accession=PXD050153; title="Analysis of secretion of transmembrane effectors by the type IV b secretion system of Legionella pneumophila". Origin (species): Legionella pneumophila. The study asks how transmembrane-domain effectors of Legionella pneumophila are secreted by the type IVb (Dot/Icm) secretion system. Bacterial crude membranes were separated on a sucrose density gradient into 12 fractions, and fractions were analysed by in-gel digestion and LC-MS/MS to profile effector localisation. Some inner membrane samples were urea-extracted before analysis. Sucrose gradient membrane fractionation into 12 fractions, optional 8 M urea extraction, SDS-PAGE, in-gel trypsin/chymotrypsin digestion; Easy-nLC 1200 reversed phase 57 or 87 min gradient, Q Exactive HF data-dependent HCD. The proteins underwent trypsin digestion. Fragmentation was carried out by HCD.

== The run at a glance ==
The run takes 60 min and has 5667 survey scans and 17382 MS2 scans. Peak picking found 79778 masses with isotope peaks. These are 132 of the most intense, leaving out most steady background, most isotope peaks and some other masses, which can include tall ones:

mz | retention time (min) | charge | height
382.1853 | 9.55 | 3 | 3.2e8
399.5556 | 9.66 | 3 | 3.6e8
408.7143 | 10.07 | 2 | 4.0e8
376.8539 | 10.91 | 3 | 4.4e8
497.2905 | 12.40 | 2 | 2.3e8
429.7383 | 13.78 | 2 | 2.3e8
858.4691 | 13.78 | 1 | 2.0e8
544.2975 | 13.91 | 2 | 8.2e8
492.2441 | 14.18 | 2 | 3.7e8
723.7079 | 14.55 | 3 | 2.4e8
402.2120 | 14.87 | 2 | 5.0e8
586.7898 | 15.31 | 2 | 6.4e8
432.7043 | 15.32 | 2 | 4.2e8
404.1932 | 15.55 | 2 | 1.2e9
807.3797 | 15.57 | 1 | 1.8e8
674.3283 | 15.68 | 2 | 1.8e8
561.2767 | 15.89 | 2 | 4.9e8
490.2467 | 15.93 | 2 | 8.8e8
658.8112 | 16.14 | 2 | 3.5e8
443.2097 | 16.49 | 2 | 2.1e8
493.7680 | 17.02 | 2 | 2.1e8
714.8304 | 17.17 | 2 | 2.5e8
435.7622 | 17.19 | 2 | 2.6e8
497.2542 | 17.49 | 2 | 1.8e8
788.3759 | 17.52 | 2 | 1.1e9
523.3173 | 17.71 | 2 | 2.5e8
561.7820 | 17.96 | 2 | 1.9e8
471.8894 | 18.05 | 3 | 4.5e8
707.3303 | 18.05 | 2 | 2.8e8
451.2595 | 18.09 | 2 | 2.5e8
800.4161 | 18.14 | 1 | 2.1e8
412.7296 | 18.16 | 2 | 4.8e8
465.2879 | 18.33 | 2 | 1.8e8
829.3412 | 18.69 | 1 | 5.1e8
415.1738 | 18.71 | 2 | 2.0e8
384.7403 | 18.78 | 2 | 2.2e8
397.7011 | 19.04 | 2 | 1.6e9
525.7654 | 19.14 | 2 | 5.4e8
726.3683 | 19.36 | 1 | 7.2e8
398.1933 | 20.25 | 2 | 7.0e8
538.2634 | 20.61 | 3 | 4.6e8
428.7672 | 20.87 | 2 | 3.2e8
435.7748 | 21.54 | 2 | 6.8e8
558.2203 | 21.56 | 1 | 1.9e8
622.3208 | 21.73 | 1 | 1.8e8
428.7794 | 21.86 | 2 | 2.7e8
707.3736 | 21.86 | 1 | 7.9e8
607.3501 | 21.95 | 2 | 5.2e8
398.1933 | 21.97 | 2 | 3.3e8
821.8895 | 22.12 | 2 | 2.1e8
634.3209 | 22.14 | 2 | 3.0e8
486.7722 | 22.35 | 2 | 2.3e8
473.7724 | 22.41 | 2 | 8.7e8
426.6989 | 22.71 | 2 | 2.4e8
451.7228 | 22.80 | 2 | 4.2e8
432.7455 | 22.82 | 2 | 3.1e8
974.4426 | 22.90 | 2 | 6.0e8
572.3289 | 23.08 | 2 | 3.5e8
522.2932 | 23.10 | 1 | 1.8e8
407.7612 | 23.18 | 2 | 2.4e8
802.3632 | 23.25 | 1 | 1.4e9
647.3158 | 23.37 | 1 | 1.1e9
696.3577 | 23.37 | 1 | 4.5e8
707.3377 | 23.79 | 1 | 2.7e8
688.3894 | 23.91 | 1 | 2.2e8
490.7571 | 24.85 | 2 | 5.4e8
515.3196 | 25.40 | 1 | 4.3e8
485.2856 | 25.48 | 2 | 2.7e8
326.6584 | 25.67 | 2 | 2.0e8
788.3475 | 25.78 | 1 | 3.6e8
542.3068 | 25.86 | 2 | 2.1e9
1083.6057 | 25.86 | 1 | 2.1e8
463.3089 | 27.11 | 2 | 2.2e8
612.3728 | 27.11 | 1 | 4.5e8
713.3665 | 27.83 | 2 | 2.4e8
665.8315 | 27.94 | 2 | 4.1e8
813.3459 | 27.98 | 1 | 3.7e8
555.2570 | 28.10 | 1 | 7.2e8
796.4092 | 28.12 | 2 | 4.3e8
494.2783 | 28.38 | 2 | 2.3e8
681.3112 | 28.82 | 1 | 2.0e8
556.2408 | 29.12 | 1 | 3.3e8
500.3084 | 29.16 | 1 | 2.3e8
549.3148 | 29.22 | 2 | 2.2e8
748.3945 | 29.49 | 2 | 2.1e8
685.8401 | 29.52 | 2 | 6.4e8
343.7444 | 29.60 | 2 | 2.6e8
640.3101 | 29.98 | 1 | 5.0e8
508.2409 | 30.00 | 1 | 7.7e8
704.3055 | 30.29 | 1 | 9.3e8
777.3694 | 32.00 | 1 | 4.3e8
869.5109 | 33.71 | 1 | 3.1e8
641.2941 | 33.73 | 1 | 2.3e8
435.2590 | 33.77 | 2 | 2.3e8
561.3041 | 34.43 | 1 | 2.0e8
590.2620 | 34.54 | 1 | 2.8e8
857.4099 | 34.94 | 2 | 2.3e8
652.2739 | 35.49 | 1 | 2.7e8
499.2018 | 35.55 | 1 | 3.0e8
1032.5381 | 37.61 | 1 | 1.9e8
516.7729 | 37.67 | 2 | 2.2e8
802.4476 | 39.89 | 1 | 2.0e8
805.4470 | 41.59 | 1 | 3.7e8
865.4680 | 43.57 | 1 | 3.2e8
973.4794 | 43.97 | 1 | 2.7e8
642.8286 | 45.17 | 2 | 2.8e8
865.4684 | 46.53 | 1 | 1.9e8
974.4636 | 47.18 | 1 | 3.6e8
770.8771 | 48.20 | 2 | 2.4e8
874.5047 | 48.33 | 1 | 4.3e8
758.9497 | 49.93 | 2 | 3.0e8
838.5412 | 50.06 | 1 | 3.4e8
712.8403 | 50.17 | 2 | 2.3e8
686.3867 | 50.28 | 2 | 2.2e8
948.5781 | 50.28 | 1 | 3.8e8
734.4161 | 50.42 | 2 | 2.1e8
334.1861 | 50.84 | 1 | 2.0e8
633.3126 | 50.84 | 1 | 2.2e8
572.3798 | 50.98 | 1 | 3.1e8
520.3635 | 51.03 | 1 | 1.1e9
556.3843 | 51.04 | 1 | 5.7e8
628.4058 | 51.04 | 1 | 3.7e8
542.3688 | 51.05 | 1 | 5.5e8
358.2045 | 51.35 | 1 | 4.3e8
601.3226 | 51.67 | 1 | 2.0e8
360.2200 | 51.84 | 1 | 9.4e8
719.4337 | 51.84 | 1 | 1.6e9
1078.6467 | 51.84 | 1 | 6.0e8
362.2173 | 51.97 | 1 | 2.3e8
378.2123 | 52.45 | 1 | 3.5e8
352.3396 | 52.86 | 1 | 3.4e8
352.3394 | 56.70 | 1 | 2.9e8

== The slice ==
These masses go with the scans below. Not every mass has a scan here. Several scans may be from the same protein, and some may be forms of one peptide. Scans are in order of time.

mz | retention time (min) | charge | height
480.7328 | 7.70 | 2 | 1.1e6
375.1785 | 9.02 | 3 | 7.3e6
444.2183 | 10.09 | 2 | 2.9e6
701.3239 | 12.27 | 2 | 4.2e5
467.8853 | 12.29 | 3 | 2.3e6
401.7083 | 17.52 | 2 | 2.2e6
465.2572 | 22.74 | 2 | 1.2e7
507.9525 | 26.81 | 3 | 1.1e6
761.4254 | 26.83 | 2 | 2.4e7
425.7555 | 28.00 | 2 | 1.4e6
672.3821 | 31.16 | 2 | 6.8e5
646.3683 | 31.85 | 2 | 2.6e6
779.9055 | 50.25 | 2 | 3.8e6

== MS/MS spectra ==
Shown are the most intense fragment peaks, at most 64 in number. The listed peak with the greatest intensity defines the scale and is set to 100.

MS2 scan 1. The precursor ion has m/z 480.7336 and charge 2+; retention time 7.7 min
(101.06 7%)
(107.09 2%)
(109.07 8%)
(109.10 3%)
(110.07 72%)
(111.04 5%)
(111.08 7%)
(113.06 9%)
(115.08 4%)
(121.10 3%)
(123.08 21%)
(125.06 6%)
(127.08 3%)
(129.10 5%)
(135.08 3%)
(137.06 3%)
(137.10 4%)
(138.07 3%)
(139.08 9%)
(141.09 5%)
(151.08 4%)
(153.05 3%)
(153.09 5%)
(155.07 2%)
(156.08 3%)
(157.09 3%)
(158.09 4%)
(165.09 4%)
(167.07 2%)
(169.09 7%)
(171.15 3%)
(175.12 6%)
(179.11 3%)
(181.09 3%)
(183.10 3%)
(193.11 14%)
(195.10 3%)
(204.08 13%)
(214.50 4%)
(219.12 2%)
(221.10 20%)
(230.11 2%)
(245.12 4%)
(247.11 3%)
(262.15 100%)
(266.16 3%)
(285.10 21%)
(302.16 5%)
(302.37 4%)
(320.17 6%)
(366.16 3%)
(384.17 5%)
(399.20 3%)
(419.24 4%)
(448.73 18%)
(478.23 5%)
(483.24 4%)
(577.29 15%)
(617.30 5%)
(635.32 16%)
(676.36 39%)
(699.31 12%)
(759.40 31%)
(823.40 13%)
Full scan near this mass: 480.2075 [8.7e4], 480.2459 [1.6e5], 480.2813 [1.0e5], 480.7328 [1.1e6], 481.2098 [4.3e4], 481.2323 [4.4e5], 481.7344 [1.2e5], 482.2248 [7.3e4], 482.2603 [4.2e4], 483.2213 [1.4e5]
Top candidate: HM[Oxidation]VVTDSR - 99%
Matched peaks:
(101.06 7%) (?)
(107.09 2%) (?)
(109.07 8%) (?)
(109.10 3%) (?)
(110.07 72%) (Imm-H)
(111.04 5%) (?)
(111.08 7%) (?)
(113.06 9%) (?)
(115.08 4%) (?)
(121.10 3%) (?)
(123.08 21%) (?)
(125.06 6%) (?)
(127.08 3%) (?)
(129.10 5%) (?)
(135.08 3%) (?)
(137.06 3%) (?)
(137.10 4%) (?)
(138.07 3%) (?)
(139.08 9%) (?)
(141.09 5%) (?)
(151.08 4%) (?)
(153.05 3%) (?)
(153.09 5%) (?)
(155.07 2%) (?)
(156.08 3%) (?)
(157.09 3%) (?)
(158.09 4%) (y1-NH3)
(165.09 4%) (?)
(167.07 2%) (?)
(169.09 7%) (?)
(171.15 3%) (?)
(175.12 6%) (y1)
(179.11 3%) (?)
(181.09 3%) (?)
(183.10 3%) (?)
(193.11 14%) (?)
(195.10 3%) (?)
(204.08 13%) (?)
(214.50 4%) (?)
(219.12 2%) (internal M[Oxidation]V-CO)
(221.10 20%) (b2-CH4SO)
(230.11 2%) (?)
(245.12 4%) (y2-NH3)
(247.11 3%) (internal M[Oxidation]V)
(262.15 100%) (y2)
(266.16 3%) (?)
(285.10 21%) (b2)
(302.16 5%) (?)
(302.37 4%) (?)
(320.17 6%) (b3-CH4SO)
(366.16 3%) (b3-H2O)
(384.17 5%) (b3)
(399.20 3%) (?)
(419.24 4%) (b4-CH4SO)
(448.73 18%) (precursor-CH4SO++)
(478.23 5%) (y4)
(483.24 4%) (b4)
(577.29 15%) (y5)
(617.30 5%) (?)
(635.32 16%) (b6-CH4SO)
(676.36 39%) (y6)
(699.31 12%) (b6)
(759.40 31%) (y7-CH4SO)
(823.40 13%) (y7)

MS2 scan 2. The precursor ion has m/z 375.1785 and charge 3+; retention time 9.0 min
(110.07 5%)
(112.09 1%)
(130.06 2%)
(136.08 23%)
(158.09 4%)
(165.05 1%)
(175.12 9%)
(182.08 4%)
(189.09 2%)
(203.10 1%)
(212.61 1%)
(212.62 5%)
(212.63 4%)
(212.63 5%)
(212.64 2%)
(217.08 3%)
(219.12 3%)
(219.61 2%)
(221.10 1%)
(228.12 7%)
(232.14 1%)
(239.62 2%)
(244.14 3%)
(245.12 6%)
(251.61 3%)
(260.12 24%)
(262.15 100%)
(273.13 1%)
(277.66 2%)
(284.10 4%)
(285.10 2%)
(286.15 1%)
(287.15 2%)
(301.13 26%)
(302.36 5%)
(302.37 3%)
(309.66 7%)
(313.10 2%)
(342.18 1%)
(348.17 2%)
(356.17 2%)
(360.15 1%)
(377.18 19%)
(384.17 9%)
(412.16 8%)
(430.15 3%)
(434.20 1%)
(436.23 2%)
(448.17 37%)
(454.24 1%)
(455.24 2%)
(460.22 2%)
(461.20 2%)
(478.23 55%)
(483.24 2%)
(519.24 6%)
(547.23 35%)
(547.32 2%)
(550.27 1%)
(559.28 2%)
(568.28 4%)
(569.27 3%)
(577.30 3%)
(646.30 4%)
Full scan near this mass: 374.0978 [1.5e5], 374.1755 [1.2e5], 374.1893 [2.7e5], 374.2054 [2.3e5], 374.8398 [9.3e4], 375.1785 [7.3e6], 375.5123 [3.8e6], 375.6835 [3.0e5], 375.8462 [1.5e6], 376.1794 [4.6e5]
Compared with scan 1, the neutral mass is about 163.06 Da heavier. Recurring here: scan 1's y1, y2, y4 and y5. Moved by the same mass: scan 1's b2 to 448.17 (b3 here), b3 to 547.23 (b4 here), b4 to 646.30 (b5 here).
Top candidate: YHM[Oxidation]VVTDSR - 99%
Matched peaks:
(110.07 5%) (Imm-H)
(112.09 1%) (Imm-R-NH3)
(130.06 2%) (?)
(136.08 23%) (Imm-Y)
(158.09 4%) (y1-NH3)
(165.05 1%) (?)
(175.12 9%) (y1)
(182.08 4%) (?)
(189.09 2%) (internal TD-CO)
(203.10 1%) (?)
(212.61 1%) (?)
(212.62 5%) (?)
(212.63 4%) (?)
(212.63 5%) (?)
(212.64 2%) (?)
(217.08 3%) (internal TD)
(219.12 3%) (?)
(219.61 2%) (?)
(221.10 1%) (?)
(228.12 7%) (?)
(232.14 1%) (?)
(239.62 2%) (y4++)
(244.14 3%) (y2-H2O)
(245.12 6%) (y2-NH3)
(251.61 3%) (?)
(260.12 24%) (?)
(262.15 100%) (y2)
(273.13 1%) (a2)
(277.66 2%) (?)
(284.10 4%) (?)
(285.10 2%) (internal HM[Oxidation])
(286.15 1%) (?)
(287.15 2%) (?)
(301.13 26%) (b2)
(302.36 5%) (?)
(302.37 3%) (?)
(309.66 7%) (?)
(313.10 2%) (?)
(342.18 1%) (?)
(348.17 2%) (?)
(356.17 2%) (?)
(360.15 1%) (y3-NH3)
(377.18 19%) (y3)
(384.17 9%) (b3-CH4SO)
(412.16 8%) (?)
(430.15 3%) (b3-H2O)
(434.20 1%) (?)
(436.23 2%) (?)
(448.17 37%) (b3)
(454.24 1%) (?)
(455.24 2%) (?)
(460.22 2%) (y4-H2O)
(461.20 2%) (y4-NH3)
(478.23 55%) (y4)
(483.24 2%) (b4-CH4SO)
(519.24 6%) (a4)
(547.23 35%) (b4)
(547.32 2%) (?)
(550.27 1%) (?)
(559.28 2%) (y5-H2O)
(568.28 4%) (?)
(569.27 3%) (?)
(577.30 3%) (y5)
(646.30 4%) (b5)

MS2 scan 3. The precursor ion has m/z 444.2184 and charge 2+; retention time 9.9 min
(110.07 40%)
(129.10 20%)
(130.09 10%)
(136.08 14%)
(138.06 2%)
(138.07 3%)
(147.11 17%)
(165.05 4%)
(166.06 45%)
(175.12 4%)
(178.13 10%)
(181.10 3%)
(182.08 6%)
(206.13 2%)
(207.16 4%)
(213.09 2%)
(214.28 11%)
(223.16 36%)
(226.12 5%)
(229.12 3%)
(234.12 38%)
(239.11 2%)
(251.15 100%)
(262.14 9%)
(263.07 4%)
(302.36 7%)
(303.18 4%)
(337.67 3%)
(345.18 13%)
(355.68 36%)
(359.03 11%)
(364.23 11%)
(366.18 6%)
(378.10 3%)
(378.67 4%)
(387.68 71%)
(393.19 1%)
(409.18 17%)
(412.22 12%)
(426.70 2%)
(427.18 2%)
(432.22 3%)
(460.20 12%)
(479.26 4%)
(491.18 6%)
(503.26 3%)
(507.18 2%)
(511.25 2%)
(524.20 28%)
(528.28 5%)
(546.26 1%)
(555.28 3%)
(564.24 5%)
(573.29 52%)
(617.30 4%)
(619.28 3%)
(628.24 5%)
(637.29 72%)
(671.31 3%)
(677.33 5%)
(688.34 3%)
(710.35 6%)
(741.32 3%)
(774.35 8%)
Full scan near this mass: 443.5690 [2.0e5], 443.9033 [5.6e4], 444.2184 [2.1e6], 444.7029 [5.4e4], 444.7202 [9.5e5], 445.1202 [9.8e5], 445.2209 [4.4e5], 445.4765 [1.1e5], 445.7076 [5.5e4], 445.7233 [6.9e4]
Top candidate: LHIDM[Oxidation]DK - 99%
Matched peaks:
(110.07 40%) (Imm-H)
(129.10 20%) (y1-H2O)
(130.09 10%) (y1-NH3)
(136.08 14%) (?)
(138.06 2%) (?)
(138.07 3%) (?)
(147.11 17%) (y1)
(165.05 4%) (?)
(166.06 45%) (?)
(175.12 4%) (?)
(178.13 10%) (?)
(181.10 3%) (?)
(182.08 6%) (?)
(206.13 2%) (?)
(207.16 4%) (?)
(213.09 2%) (?)
(214.28 11%) (?)
(223.16 36%) (a2)
(226.12 5%) (?)
(229.12 3%) (internal ID)
(234.12 38%) (?)
(239.11 2%) (?)
(251.15 100%) (b2)
(262.14 9%) (y2)
(263.07 4%) (internal DM[Oxidation])
(302.36 7%) (?)
(303.18 4%) (?)
(337.67 3%) (?)
(345.18 13%) (y3-CH4SO)
(355.68 36%) (y6-CH4SO++)
(359.03 11%) (?)
(364.23 11%) (b3)
(366.18 6%) (internal HID)
(378.10 3%) (internal DM[Oxidation]D)
(378.67 4%) (y6-H2O++)
(387.68 71%) (y6++)
(393.19 1%) (?)
(409.18 17%) (y3)
(412.22 12%) (precursor-CH4SO++)
(426.70 2%) (?)
(427.18 2%) (?)
(432.22 3%) (?)
(460.20 12%) (y4-CH4SO)
(479.26 4%) (b4)
(491.18 6%) (internal IDM[Oxidation]D)
(503.26 3%) (?)
(507.18 2%) (y4-NH3)
(511.25 2%) (?)
(524.20 28%) (y4)
(528.28 5%) (?)
(546.26 1%) (?)
(555.28 3%) (?)
(564.24 5%) (?)
(573.29 52%) (y5-CH4SO)
(617.30 4%) (?)
(619.28 3%) (y5-H2O)
(628.24 5%) (?)
(637.29 72%) (y5)
(671.31 3%) (?)
(677.33 5%) (b6-CH4SO)
(688.34 3%) (?)
(710.35 6%) (y6-CH4SO)
(741.32 3%) (b6)
(774.35 8%) (y6)

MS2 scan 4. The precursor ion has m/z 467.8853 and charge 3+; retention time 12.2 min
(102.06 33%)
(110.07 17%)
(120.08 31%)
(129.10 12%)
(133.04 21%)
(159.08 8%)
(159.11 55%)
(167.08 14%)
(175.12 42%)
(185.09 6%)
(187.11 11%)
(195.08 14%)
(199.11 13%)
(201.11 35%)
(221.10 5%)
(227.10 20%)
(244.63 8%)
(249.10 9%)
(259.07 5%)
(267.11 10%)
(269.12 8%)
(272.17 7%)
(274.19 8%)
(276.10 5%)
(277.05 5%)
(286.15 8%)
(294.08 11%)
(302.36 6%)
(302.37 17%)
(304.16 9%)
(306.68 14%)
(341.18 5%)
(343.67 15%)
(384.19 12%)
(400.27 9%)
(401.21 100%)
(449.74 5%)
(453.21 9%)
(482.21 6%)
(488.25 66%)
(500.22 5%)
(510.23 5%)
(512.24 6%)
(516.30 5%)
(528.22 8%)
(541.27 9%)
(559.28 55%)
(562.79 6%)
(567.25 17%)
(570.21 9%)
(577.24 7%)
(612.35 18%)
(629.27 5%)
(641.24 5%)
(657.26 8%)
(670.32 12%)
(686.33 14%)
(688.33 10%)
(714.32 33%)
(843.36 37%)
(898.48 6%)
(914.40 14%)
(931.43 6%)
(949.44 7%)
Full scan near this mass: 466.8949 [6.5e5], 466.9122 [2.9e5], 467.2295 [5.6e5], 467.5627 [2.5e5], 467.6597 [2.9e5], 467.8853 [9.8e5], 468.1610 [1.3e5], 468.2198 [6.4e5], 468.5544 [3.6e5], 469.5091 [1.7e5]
Top candidate: SVEHGGFEASPER - 99%
Matched peaks:
(102.06 33%) (Imm-E)
(110.07 17%) (Imm-H)
(120.08 31%) (Imm-F)
(129.10 12%) (?)
(133.04 21%) (?)
(159.08 8%) (internal AS)
(159.11 55%) (a2)
(167.08 14%) (internal SP-H2O)
(175.12 42%) (y1)
(185.09 6%) (internal SP)
(187.11 11%) (b2)
(195.08 14%) (?)
(199.11 13%) (internal PE-CO)
(201.11 35%) (y3++)
(221.10 5%) (?)
(227.10 20%) (internal PE)
(244.63 8%) (y4++)
(249.10 9%) (internal EH-H2O)
(259.07 5%) (?)
(267.11 10%) (internal EH)
(269.12 8%) (?)
(272.17 7%) (?)
(274.19 8%) (?)
(276.10 5%) (?)
(277.05 5%) (?)
(286.15 8%) (y2-H2O)
(294.08 11%) (?)
(302.36 6%) (?)
(302.37 17%) (?)
(304.16 9%) (y2)
(306.68 14%) (?)
(341.18 5%) (?)
(343.67 15%) (?)
(384.19 12%) (y3-NH3)
(400.27 9%) (?)
(401.21 100%) (y3)
(449.74 5%) (?)
(453.21 9%) (b4)
(482.21 6%) (?)
(488.25 66%) (y4)
(500.22 5%) (?)
(510.23 5%) (b5)
(512.24 6%) (?)
(516.30 5%) (?)
(528.22 8%) (?)
(541.27 9%) (y5-H2O)
(559.28 55%) (y5)
(562.79 6%) (?)
(567.25 17%) (b6)
(570.21 9%) (?)
(577.24 7%) (?)
(612.35 18%) (?)
(629.27 5%) (?)
(641.24 5%) (?)
(657.26 8%) (?)
(670.32 12%) (y6-H2O)
(686.33 14%) (a7)
(688.33 10%) (y6)
(714.32 33%) (b7)
(843.36 37%) (b8)
(898.48 6%) (?)
(914.40 14%) (b9)
(931.43 6%) (y9-H2O)
(949.44 7%) (y9)

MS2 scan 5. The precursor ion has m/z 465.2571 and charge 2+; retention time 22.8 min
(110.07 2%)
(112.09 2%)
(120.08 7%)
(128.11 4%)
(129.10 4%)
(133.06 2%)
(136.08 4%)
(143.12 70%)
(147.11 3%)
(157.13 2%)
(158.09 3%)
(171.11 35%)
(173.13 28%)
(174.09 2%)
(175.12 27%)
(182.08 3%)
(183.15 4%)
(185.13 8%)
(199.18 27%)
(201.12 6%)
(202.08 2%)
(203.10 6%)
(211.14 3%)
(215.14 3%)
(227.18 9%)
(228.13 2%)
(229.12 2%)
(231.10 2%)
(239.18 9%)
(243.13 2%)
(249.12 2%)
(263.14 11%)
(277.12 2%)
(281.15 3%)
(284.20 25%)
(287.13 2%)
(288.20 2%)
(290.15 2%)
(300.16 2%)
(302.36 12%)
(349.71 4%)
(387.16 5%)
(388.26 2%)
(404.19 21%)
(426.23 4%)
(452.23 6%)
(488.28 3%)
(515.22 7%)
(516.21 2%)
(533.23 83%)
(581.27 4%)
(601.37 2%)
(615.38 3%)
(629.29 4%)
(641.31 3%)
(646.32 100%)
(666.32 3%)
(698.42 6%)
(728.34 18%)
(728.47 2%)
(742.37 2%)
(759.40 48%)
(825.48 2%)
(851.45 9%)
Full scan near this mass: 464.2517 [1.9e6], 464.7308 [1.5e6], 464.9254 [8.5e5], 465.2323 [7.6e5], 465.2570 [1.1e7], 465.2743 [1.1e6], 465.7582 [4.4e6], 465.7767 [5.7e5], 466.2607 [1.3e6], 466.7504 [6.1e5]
Top candidate: GLLLENDR - 99%
Matched peaks:
(110.07 2%) (?)
(112.09 2%) (Imm-R-NH3)
(120.08 7%) (?)
(128.11 4%) (?)
(129.10 4%) (?)
(133.06 2%) (?)
(136.08 4%) (?)
(143.12 70%) (a2)
(147.11 3%) (?)
(157.13 2%) (?)
(158.09 3%) (y1-NH3)
(171.11 35%) (b2)
(173.13 28%) (?)
(174.09 2%) (?)
(175.12 27%) (y1)
(182.08 3%) (?)
(183.15 4%) (?)
(185.13 8%) (?)
(199.18 27%) (internal LL-CO)
(201.12 6%) (?)
(202.08 2%) (?)
(203.10 6%) (?)
(211.14 3%) (?)
(215.14 3%) (internal LE-CO)
(227.18 9%) (internal LL)
(228.13 2%) (?)
(229.12 2%) (?)
(231.10 2%) (?)
(239.18 9%) (?)
(243.13 2%) (internal LE)
(249.12 2%) (?)
(263.14 11%) (?)
(277.12 2%) (?)
(281.15 3%) (?)
(284.20 25%) (b3)
(287.13 2%) (?)
(288.20 2%) (?)
(290.15 2%) (y2)
(300.16 2%) (?)
(302.36 12%) (?)
(349.71 4%) (?)
(387.16 5%) (y3-NH3)
(388.26 2%) (?)
(404.19 21%) (y3)
(426.23 4%) (?)
(452.23 6%) (?)
(488.28 3%) (?)
(515.22 7%) (y4-H2O)
(516.21 2%) (y4-NH3)
(533.23 83%) (y4)
(581.27 4%) (?)
(601.37 2%) (?)
(615.38 3%) (?)
(629.29 4%) (y5-NH3)
(641.31 3%) (?)
(646.32 100%) (y5)
(666.32 3%) (?)
(698.42 6%) (?)
(728.34 18%) (?)
(728.47 2%) (?)
(742.37 2%) (y6-NH3)
(759.40 48%) (y6)
(825.48 2%) (?)
(851.45 9%) (?)

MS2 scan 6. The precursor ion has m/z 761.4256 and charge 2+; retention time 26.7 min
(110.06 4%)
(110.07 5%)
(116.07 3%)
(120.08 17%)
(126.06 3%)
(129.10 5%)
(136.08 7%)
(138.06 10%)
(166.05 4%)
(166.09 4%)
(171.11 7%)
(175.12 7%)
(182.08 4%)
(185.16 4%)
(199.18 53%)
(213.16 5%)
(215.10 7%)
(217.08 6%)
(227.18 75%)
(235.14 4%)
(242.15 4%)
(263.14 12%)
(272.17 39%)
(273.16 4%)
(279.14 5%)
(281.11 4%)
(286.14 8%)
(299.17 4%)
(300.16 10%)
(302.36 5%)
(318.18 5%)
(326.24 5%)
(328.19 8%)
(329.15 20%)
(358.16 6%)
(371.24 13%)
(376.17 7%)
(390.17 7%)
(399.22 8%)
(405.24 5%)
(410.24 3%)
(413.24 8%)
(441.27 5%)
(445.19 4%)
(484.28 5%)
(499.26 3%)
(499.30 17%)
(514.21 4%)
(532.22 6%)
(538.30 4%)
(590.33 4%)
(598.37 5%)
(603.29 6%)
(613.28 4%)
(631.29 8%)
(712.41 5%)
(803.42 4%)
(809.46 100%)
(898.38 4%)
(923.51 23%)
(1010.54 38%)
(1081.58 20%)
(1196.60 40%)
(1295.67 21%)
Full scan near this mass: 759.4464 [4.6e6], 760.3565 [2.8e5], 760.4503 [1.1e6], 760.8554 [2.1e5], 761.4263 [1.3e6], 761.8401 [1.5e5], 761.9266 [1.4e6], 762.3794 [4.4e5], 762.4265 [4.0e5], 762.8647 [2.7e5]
Top candidate: ILVDASNPNVQVPR - 99%
Matched peaks:
(110.06 4%) (?)
(110.07 5%) (?)
(116.07 3%) (?)
(120.08 17%) (?)
(126.06 3%) (?)
(129.10 5%) (?)
(136.08 7%) (?)
(138.06 10%) (?)
(166.05 4%) (?)
(166.09 4%) (?)
(171.11 7%) (?)
(175.12 7%) (y1)
(182.08 4%) (?)
(185.16 4%) (internal LV-CO)
(199.18 53%) (a2)
(213.16 5%) (internal LV)
(215.10 7%) (internal VD)
(217.08 6%) (?)
(227.18 75%) (b2)
(235.14 4%) (?)
(242.15 4%) (?)
(263.14 12%) (?)
(272.17 39%) (y2)
(273.16 4%) (?)
(279.14 5%) (?)
(281.11 4%) (?)
(286.14 8%) (internal VDA)
(299.17 4%) (?)
(300.16 10%) (?)
(302.36 5%) (?)
(318.18 5%) (?)
(326.24 5%) (b3)
(328.19 8%) (internal LVD)
(329.15 20%) (?)
(358.16 6%) (?)
(371.24 13%) (y3)
(376.17 7%) (?)
(390.17 7%) (?)
(399.22 8%) (internal LVDA)
(405.24 5%) (y7++)
(410.24 3%) (?)
(413.24 8%) (?)
(441.27 5%) (b4)
(445.19 4%) (?)
(484.28 5%) (?)
(499.26 3%) (?)
(499.30 17%) (y4)
(514.21 4%) (?)
(532.22 6%) (?)
(538.30 4%) (internal PNVQV)
(590.33 4%) (?)
(598.37 5%) (y5)
(603.29 6%) (?)
(613.28 4%) (?)
(631.29 8%) (?)
(712.41 5%) (y6)
(803.42 4%) (?)
(809.46 100%) (y7)
(898.38 4%) (?)
(923.51 23%) (y8)
(1010.54 38%) (y9)
(1081.58 20%) (y10)
(1196.60 40%) (y11)
(1295.67 21%) (y12)

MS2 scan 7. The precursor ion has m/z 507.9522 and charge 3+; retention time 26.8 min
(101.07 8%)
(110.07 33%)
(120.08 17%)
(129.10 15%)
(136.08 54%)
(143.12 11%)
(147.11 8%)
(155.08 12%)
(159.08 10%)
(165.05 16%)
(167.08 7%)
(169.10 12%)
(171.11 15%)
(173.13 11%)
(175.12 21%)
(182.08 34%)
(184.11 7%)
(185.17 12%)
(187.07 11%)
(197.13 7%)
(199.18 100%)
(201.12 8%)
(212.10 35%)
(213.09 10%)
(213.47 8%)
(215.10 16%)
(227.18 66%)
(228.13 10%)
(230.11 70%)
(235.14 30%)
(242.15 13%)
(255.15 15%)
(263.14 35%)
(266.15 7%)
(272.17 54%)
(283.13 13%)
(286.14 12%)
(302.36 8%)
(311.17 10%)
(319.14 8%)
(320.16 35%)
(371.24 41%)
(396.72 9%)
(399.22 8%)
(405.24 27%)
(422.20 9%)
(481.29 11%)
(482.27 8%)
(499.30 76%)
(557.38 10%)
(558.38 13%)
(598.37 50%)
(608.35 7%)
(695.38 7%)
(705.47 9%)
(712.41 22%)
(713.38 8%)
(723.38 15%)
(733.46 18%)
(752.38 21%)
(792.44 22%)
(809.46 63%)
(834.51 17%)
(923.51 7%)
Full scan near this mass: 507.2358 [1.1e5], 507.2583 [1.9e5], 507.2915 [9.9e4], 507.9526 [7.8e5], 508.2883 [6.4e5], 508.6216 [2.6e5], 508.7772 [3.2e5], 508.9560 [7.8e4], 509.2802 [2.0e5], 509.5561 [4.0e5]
The same neutral mass as scan 6, in a different charge state and at about the same time. The peaks in common include scan 6's y2, y3, y4, y5, y6, y7, y7++ and y8.
Top candidate: ILVDASNPNVQVPR - 99%
Matched peaks:
(101.07 8%) (Imm-Q)
(110.07 33%) (?)
(120.08 17%) (?)
(129.10 15%) (?)
(136.08 54%) (?)
(143.12 11%) (?)
(147.11 8%) (?)
(155.08 12%) (?)
(159.08 10%) (internal AS)
(165.05 16%) (?)
(167.08 7%) (?)
(169.10 12%) (?)
(171.11 15%) (?)
(173.13 11%) (?)
(175.12 21%) (y1)
(182.08 34%) (?)
(184.11 7%) (internal NP-CO)
(185.17 12%) (?)
(187.07 11%) (internal DA)
(197.13 7%) (internal VP)
(199.18 100%) (a2)
(201.12 8%) (?)
(212.10 35%) (internal NP)
(213.09 10%) (?)
(213.47 8%) (?)
(215.10 16%) (internal VD)
(227.18 66%) (b2)
(228.13 10%) (internal VQ)
(230.11 70%) (?)
(235.14 30%) (?)
(242.15 13%) (?)
(255.15 15%) (y2-NH3)
(263.14 35%) (?)
(266.15 7%) (?)
(272.17 54%) (y2)
(283.13 13%) (?)
(286.14 12%) (internal VDA)
(302.36 8%) (?)
(311.17 10%) (internal PNV)
(319.14 8%) (?)
(320.16 35%) (?)
(371.24 41%) (y3)
(396.72 9%) (y7-NH3++)
(399.22 8%) (internal LVDA)
(405.24 27%) (y7++)
(422.20 9%) (?)
(481.29 11%) (y4-H2O)
(482.27 8%) (y4-NH3)
(499.30 76%) (y4)
(557.38 10%) (?)
(558.38 13%) (?)
(598.37 50%) (y5)
(608.35 7%) (?)
(695.38 7%) (?)
(705.47 9%) (?)
(712.41 22%) (y6)
(713.38 8%) (b7)
(723.38 15%) (?)
(733.46 18%) (?)
(752.38 21%) (?)
(792.44 22%) (?)
(809.46 63%) (y7)
(834.51 17%) (?)
(923.51 7%) (y8)

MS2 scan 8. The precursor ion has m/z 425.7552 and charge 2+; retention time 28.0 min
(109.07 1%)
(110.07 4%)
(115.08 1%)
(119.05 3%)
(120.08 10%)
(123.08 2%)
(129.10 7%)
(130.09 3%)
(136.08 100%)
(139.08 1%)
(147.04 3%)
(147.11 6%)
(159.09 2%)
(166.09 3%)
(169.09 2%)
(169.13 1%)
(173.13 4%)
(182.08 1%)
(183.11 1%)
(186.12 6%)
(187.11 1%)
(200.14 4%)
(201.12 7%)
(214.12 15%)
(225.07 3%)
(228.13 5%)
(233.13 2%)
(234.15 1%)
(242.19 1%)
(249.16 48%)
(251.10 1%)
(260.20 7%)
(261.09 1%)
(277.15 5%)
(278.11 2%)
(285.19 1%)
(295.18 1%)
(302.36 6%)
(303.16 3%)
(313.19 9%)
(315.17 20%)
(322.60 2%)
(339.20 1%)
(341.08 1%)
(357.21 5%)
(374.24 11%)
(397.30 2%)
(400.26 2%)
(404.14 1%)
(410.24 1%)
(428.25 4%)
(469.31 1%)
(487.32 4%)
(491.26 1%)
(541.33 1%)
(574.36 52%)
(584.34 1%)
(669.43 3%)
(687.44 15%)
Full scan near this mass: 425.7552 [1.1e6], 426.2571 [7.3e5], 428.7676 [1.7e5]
Top candidate: YLSINLK - 98%
Matched peaks:
(109.07 1%) (?)
(110.07 4%) (?)
(115.08 1%) (?)
(119.05 3%) (?)
(120.08 10%) (?)
(123.08 2%) (?)
(129.10 7%) (y1-H2O)
(130.09 3%) (y1-NH3)
(136.08 100%) (Imm-Y)
(139.08 1%) (?)
(147.04 3%) (?)
(147.11 6%) (y1)
(159.09 2%) (?)
(166.09 3%) (?)
(169.09 2%) (?)
(169.13 1%) (?)
(173.13 4%) (internal LS-CO)
(182.08 1%) (?)
(183.11 1%) (internal LS-H2O)
(186.12 6%) (?)
(187.11 1%) (?)
(200.14 4%) (internal IN-CO)
(201.12 7%) (internal LS)
(214.12 15%) (?)
(225.07 3%) (?)
(228.13 5%) (internal IN)
(233.13 2%) (?)
(234.15 1%) (?)
(242.19 1%) (y2-H2O)
(249.16 48%) (a2)
(251.10 1%) (?)
(260.20 7%) (y2)
(261.09 1%) (?)
(277.15 5%) (b2)
(278.11 2%) (?)
(285.19 1%) (?)
(295.18 1%) (?)
(302.36 6%) (?)
(303.16 3%) (?)
(313.19 9%) (?)
(315.17 20%) (internal SIN)
(322.60 2%) (?)
(339.20 1%) (?)
(341.08 1%) (?)
(357.21 5%) (y3-NH3)
(374.24 11%) (y3)
(397.30 2%) (?)
(400.26 2%) (?)
(404.14 1%) (?)
(410.24 1%) (?)
(428.25 4%) (internal LSIN)
(469.31 1%) (y4-H2O)
(487.32 4%) (y4)
(491.26 1%) (?)
(541.33 1%) (?)
(574.36 52%) (y5)
(584.34 1%) (?)
(669.43 3%) (y6-H2O)
(687.44 15%) (y6)

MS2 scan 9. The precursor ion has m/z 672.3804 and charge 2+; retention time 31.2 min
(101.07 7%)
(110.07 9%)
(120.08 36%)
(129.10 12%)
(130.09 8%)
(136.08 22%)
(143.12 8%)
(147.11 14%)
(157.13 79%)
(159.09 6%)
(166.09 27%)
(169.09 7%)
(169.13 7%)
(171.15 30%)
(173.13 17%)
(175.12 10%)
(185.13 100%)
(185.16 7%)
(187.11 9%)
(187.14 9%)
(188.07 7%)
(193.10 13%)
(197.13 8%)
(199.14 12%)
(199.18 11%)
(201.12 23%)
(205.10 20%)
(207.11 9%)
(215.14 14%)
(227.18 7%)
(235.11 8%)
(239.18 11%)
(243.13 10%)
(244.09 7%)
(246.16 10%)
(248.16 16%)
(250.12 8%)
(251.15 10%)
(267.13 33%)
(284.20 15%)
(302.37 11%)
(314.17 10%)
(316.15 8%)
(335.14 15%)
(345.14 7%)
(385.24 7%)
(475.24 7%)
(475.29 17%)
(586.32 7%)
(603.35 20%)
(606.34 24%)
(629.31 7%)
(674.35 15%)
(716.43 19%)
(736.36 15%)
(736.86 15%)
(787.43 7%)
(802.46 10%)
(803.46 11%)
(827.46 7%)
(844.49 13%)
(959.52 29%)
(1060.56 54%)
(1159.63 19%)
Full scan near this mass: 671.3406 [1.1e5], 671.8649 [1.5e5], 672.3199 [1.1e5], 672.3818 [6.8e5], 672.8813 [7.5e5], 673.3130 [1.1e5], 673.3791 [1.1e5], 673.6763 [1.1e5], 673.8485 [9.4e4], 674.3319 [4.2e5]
Top candidate: ALVTDQIQNLTK - 99%
Matched peaks:
(101.07 7%) (Imm-Q)
(110.07 9%) (?)
(120.08 36%) (?)
(129.10 12%) (y1-H2O)
(130.09 8%) (y1-NH3)
(136.08 22%) (?)
(143.12 8%) (?)
(147.11 14%) (y1)
(157.13 79%) (a2)
(159.09 6%) (?)
(166.09 27%) (?)
(169.09 7%) (?)
(169.13 7%) (?)
(171.15 30%) (?)
(173.13 17%) (internal VT-CO)
(175.12 10%) (?)
(185.13 100%) (b2)
(185.16 7%) (?)
(187.11 9%) (?)
(187.14 9%) (internal LT-CO)
(188.07 7%) (?)
(193.10 13%) (?)
(197.13 8%) (internal LT-H2O)
(199.14 12%) (?)
(199.18 11%) (?)
(201.12 23%) (internal VT)
(205.10 20%) (?)
(207.11 9%) (?)
(215.14 14%) (internal LT)
(227.18 7%) (?)
(235.11 8%) (?)
(239.18 11%) (?)
(243.13 10%) (?)
(244.09 7%) (internal DQ)
(246.16 10%) (?)
(248.16 16%) (y2)
(250.12 8%) (?)
(251.15 10%) (?)
(267.13 33%) (?)
(284.20 15%) (b3)
(302.37 11%) (?)
(314.17 10%) (?)
(316.15 8%) (internal VTD)
(335.14 15%) (?)
(345.14 7%) (internal TDQ)
(385.24 7%) (b4)
(475.24 7%) (?)
(475.29 17%) (y4)
(586.32 7%) (y5-NH3)
(603.35 20%) (y5)
(606.34 24%) (?)
(629.31 7%) (?)
(674.35 15%) (?)
(716.43 19%) (y6)
(736.36 15%) (?)
(736.86 15%) (?)
(787.43 7%) (?)
(802.46 10%) (?)
(803.46 11%) (?)
(827.46 7%) (y7-NH3)
(844.49 13%) (y7)
(959.52 29%) (y8)
(1060.56 54%) (y9)
(1159.63 19%) (y10)

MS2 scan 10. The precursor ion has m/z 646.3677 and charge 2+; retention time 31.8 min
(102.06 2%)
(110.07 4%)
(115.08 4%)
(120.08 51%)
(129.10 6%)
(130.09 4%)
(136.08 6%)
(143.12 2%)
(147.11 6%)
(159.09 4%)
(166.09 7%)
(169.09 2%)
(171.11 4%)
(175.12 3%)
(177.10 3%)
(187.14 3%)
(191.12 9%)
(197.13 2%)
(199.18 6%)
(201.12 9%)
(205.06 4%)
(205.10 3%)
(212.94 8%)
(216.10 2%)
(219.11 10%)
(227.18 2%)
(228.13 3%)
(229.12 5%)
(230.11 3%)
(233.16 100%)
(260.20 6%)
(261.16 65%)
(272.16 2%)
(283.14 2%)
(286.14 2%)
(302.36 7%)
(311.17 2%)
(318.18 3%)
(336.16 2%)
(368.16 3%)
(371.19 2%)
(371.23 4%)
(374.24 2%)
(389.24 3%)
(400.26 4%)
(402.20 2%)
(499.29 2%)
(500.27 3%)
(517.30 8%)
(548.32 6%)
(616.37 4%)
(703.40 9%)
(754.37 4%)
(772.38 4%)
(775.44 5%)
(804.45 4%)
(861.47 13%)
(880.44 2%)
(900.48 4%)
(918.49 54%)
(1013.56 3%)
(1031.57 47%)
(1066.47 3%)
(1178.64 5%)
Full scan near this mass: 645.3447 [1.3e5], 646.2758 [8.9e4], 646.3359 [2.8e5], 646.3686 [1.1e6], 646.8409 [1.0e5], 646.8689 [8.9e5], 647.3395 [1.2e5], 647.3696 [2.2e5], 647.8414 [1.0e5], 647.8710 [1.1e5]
Top candidate: IFLGGTSVQELK - 99%
Matched peaks:
(102.06 2%) (Imm-E)
(110.07 4%) (?)
(115.08 4%) (?)
(120.08 51%) (Imm-F)
(129.10 6%) (y1-H2O)
(130.09 4%) (y1-NH3)
(136.08 6%) (?)
(143.12 2%) (internal LG-CO)
(147.11 6%) (y1)
(159.09 4%) (?)
(166.09 7%) (?)
(169.09 2%) (?)
(171.11 4%) (internal LG)
(175.12 3%) (?)
(177.10 3%) (?)
(187.14 3%) (?)
(191.12 9%) (?)
(197.13 2%) (?)
(199.18 6%) (?)
(201.12 9%) (?)
(205.06 4%) (?)
(205.10 3%) (?)
(212.94 8%) (?)
(216.10 2%) (internal GGT)
(219.11 10%) (?)
(227.18 2%) (?)
(228.13 3%) (internal VQ)
(229.12 5%) (?)
(230.11 3%) (?)
(233.16 100%) (a2)
(260.20 6%) (y2)
(261.16 65%) (b2)
(272.16 2%) (?)
(283.14 2%) (?)
(286.14 2%) (?)
(302.36 7%) (?)
(311.17 2%) (?)
(318.18 3%) (internal FLG)
(336.16 2%) (?)
(368.16 3%) (?)
(371.19 2%) (internal QEL)
(371.23 4%) (y3-H2O)
(374.24 2%) (b3)
(389.24 3%) (y3)
(400.26 4%) (?)
(402.20 2%) (?)
(499.29 2%) (y4-H2O)
(500.27 3%) (y4-NH3)
(517.30 8%) (y4)
(548.32 6%) (?)
(616.37 4%) (y5)
(703.40 9%) (y6)
(754.37 4%) (?)
(772.38 4%) (?)
(775.44 5%) (b8)
(804.45 4%) (y7)
(861.47 13%) (y8)
(880.44 2%) (?)
(900.48 4%) (y9-H2O)
(918.49 54%) (y9)
(1013.56 3%) (y10-H2O)
(1031.57 47%) (y10)
(1066.47 3%) (?)
(1178.64 5%) (y11)

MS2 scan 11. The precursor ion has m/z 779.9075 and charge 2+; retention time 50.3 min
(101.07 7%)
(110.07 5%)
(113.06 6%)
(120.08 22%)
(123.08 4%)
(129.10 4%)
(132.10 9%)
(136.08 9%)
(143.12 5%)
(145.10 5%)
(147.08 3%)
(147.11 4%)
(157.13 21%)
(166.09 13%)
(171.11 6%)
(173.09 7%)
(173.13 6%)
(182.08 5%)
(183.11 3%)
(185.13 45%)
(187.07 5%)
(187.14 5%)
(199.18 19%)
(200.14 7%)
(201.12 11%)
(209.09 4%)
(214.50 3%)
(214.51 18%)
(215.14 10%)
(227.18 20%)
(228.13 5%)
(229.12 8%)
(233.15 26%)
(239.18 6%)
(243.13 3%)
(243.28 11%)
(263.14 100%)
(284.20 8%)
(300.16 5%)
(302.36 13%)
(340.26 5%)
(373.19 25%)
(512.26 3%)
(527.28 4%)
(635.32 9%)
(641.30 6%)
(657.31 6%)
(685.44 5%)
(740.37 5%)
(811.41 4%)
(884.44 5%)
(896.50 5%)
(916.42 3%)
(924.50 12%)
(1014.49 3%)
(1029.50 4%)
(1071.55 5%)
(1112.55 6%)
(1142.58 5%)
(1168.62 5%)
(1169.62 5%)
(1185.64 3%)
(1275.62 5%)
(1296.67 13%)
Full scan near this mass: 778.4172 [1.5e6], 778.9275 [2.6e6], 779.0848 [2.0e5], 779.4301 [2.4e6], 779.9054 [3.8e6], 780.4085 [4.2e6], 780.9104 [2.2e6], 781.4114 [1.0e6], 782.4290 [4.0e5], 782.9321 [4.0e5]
Top candidate: LAVENLFHPFQPF - 99%
Matched peaks:
(101.07 7%) (Imm-Q)
(110.07 5%) (Imm-H)
(113.06 6%) (?)
(120.08 22%) (Imm-F)
(123.08 4%) (?)
(129.10 4%) (?)
(132.10 9%) (?)
(136.08 9%) (?)
(143.12 5%) (internal AV-CO)
(145.10 5%) (?)
(147.08 3%) (?)
(147.11 4%) (?)
(157.13 21%) (a2)
(166.09 13%) (y1)
(171.11 6%) (internal AV)
(173.09 7%) (?)
(173.13 6%) (?)
(182.08 5%) (?)
(183.11 3%) (?)
(185.13 45%) (b2)
(187.07 5%) (?)
(187.14 5%) (?)
(199.18 19%) (?)
(200.14 7%) (internal NL-CO)
(201.12 11%) (internal VE-CO)
(209.09 4%) (?)
(214.50 3%) (?)
(214.51 18%) (?)
(215.14 10%) (?)
(227.18 20%) (?)
(228.13 5%) (internal NL)
(229.12 8%) (internal VE)
(233.15 26%) (?)
(239.18 6%) (?)
(243.13 3%) (?)
(243.28 11%) (?)
(263.14 100%) (y2)
(284.20 8%) (b3)
(300.16 5%) (internal AVE)
(302.36 13%) (?)
(340.26 5%) (?)
(373.19 25%) (y3-H2O)
(512.26 3%) (internal NLFH)
(527.28 4%) (b5)
(635.32 9%) (y5)
(641.30 6%) (?)
(657.31 6%) (?)
(685.44 5%) (?)
(740.37 5%) (?)
(811.41 4%) (?)
(884.44 5%) (?)
(896.50 5%) (a8)
(916.42 3%) (?)
(924.50 12%) (b8)
(1014.49 3%) (?)
(1029.50 4%) (?)
(1071.55 5%) (?)
(1112.55 6%) (?)
(1142.58 5%) (?)
(1168.62 5%) (b10)
(1169.62 5%) (b10 iso1)
(1185.64 3%) (?)
(1275.62 5%) (y10)
(1296.67 13%) (b11)

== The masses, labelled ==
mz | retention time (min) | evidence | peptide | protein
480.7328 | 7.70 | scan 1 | HM[Oxidation]VVTDSR | rpsP
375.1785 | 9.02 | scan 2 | YHM[Oxidation]VVTDSR | rpsP
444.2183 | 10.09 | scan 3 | LHIDM[Oxidation]DK | rpsP
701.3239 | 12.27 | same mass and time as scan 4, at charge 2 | SVEHGGFEASPER | N-acetyl sugar amidotransferase (Q9RDX1)
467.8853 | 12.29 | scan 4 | SVEHGGFEASPER | N-acetyl sugar amidotransferase (Q9RDX1)
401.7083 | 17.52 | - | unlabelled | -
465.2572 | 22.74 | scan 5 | GLLLENDR | sspB
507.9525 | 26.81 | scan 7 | ILVDASNPNVQVPR | sspB
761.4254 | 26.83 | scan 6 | ILVDASNPNVQVPR | sspB
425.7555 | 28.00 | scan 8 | YLSINLK | N-acetyl sugar amidotransferase (Q9RDX1)
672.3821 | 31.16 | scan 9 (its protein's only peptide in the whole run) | ALVTDQIQNLTK | Aminoglycoside (3'') (9) adenylyltransferase (A0AAN5PI24) (rests on one peptide)
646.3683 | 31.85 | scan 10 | IFLGGTSVQELK | N-acetyl sugar amidotransferase (Q9RDX1)
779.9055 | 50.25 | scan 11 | LAVENLFHPFQPF | N-acetyl sugar amidotransferase (Q9RDX1)

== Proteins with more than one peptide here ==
- Scans 1, 2 and 3: 3 peptides of Small ribosomal subunit protein bS16 (rpsP, Q5ZYH3). These scans cover residues 17-25 and 50-56 of its 86 residues.
- Scans 4, 8, 10 and 11: 4 peptides of N-acetyl sugar amidotransferase (Q9RDX1). These scans cover residues 186-198, 252-263, 309-321 and 393-399 of its 460 residues.
- Scans 5, 6 and 7: 2 peptides of ClpXP protease specificity-enhancing factor (sspB, A0A130R4S4). These scans cover residues 27-40 and 59-66 of its 131 residues.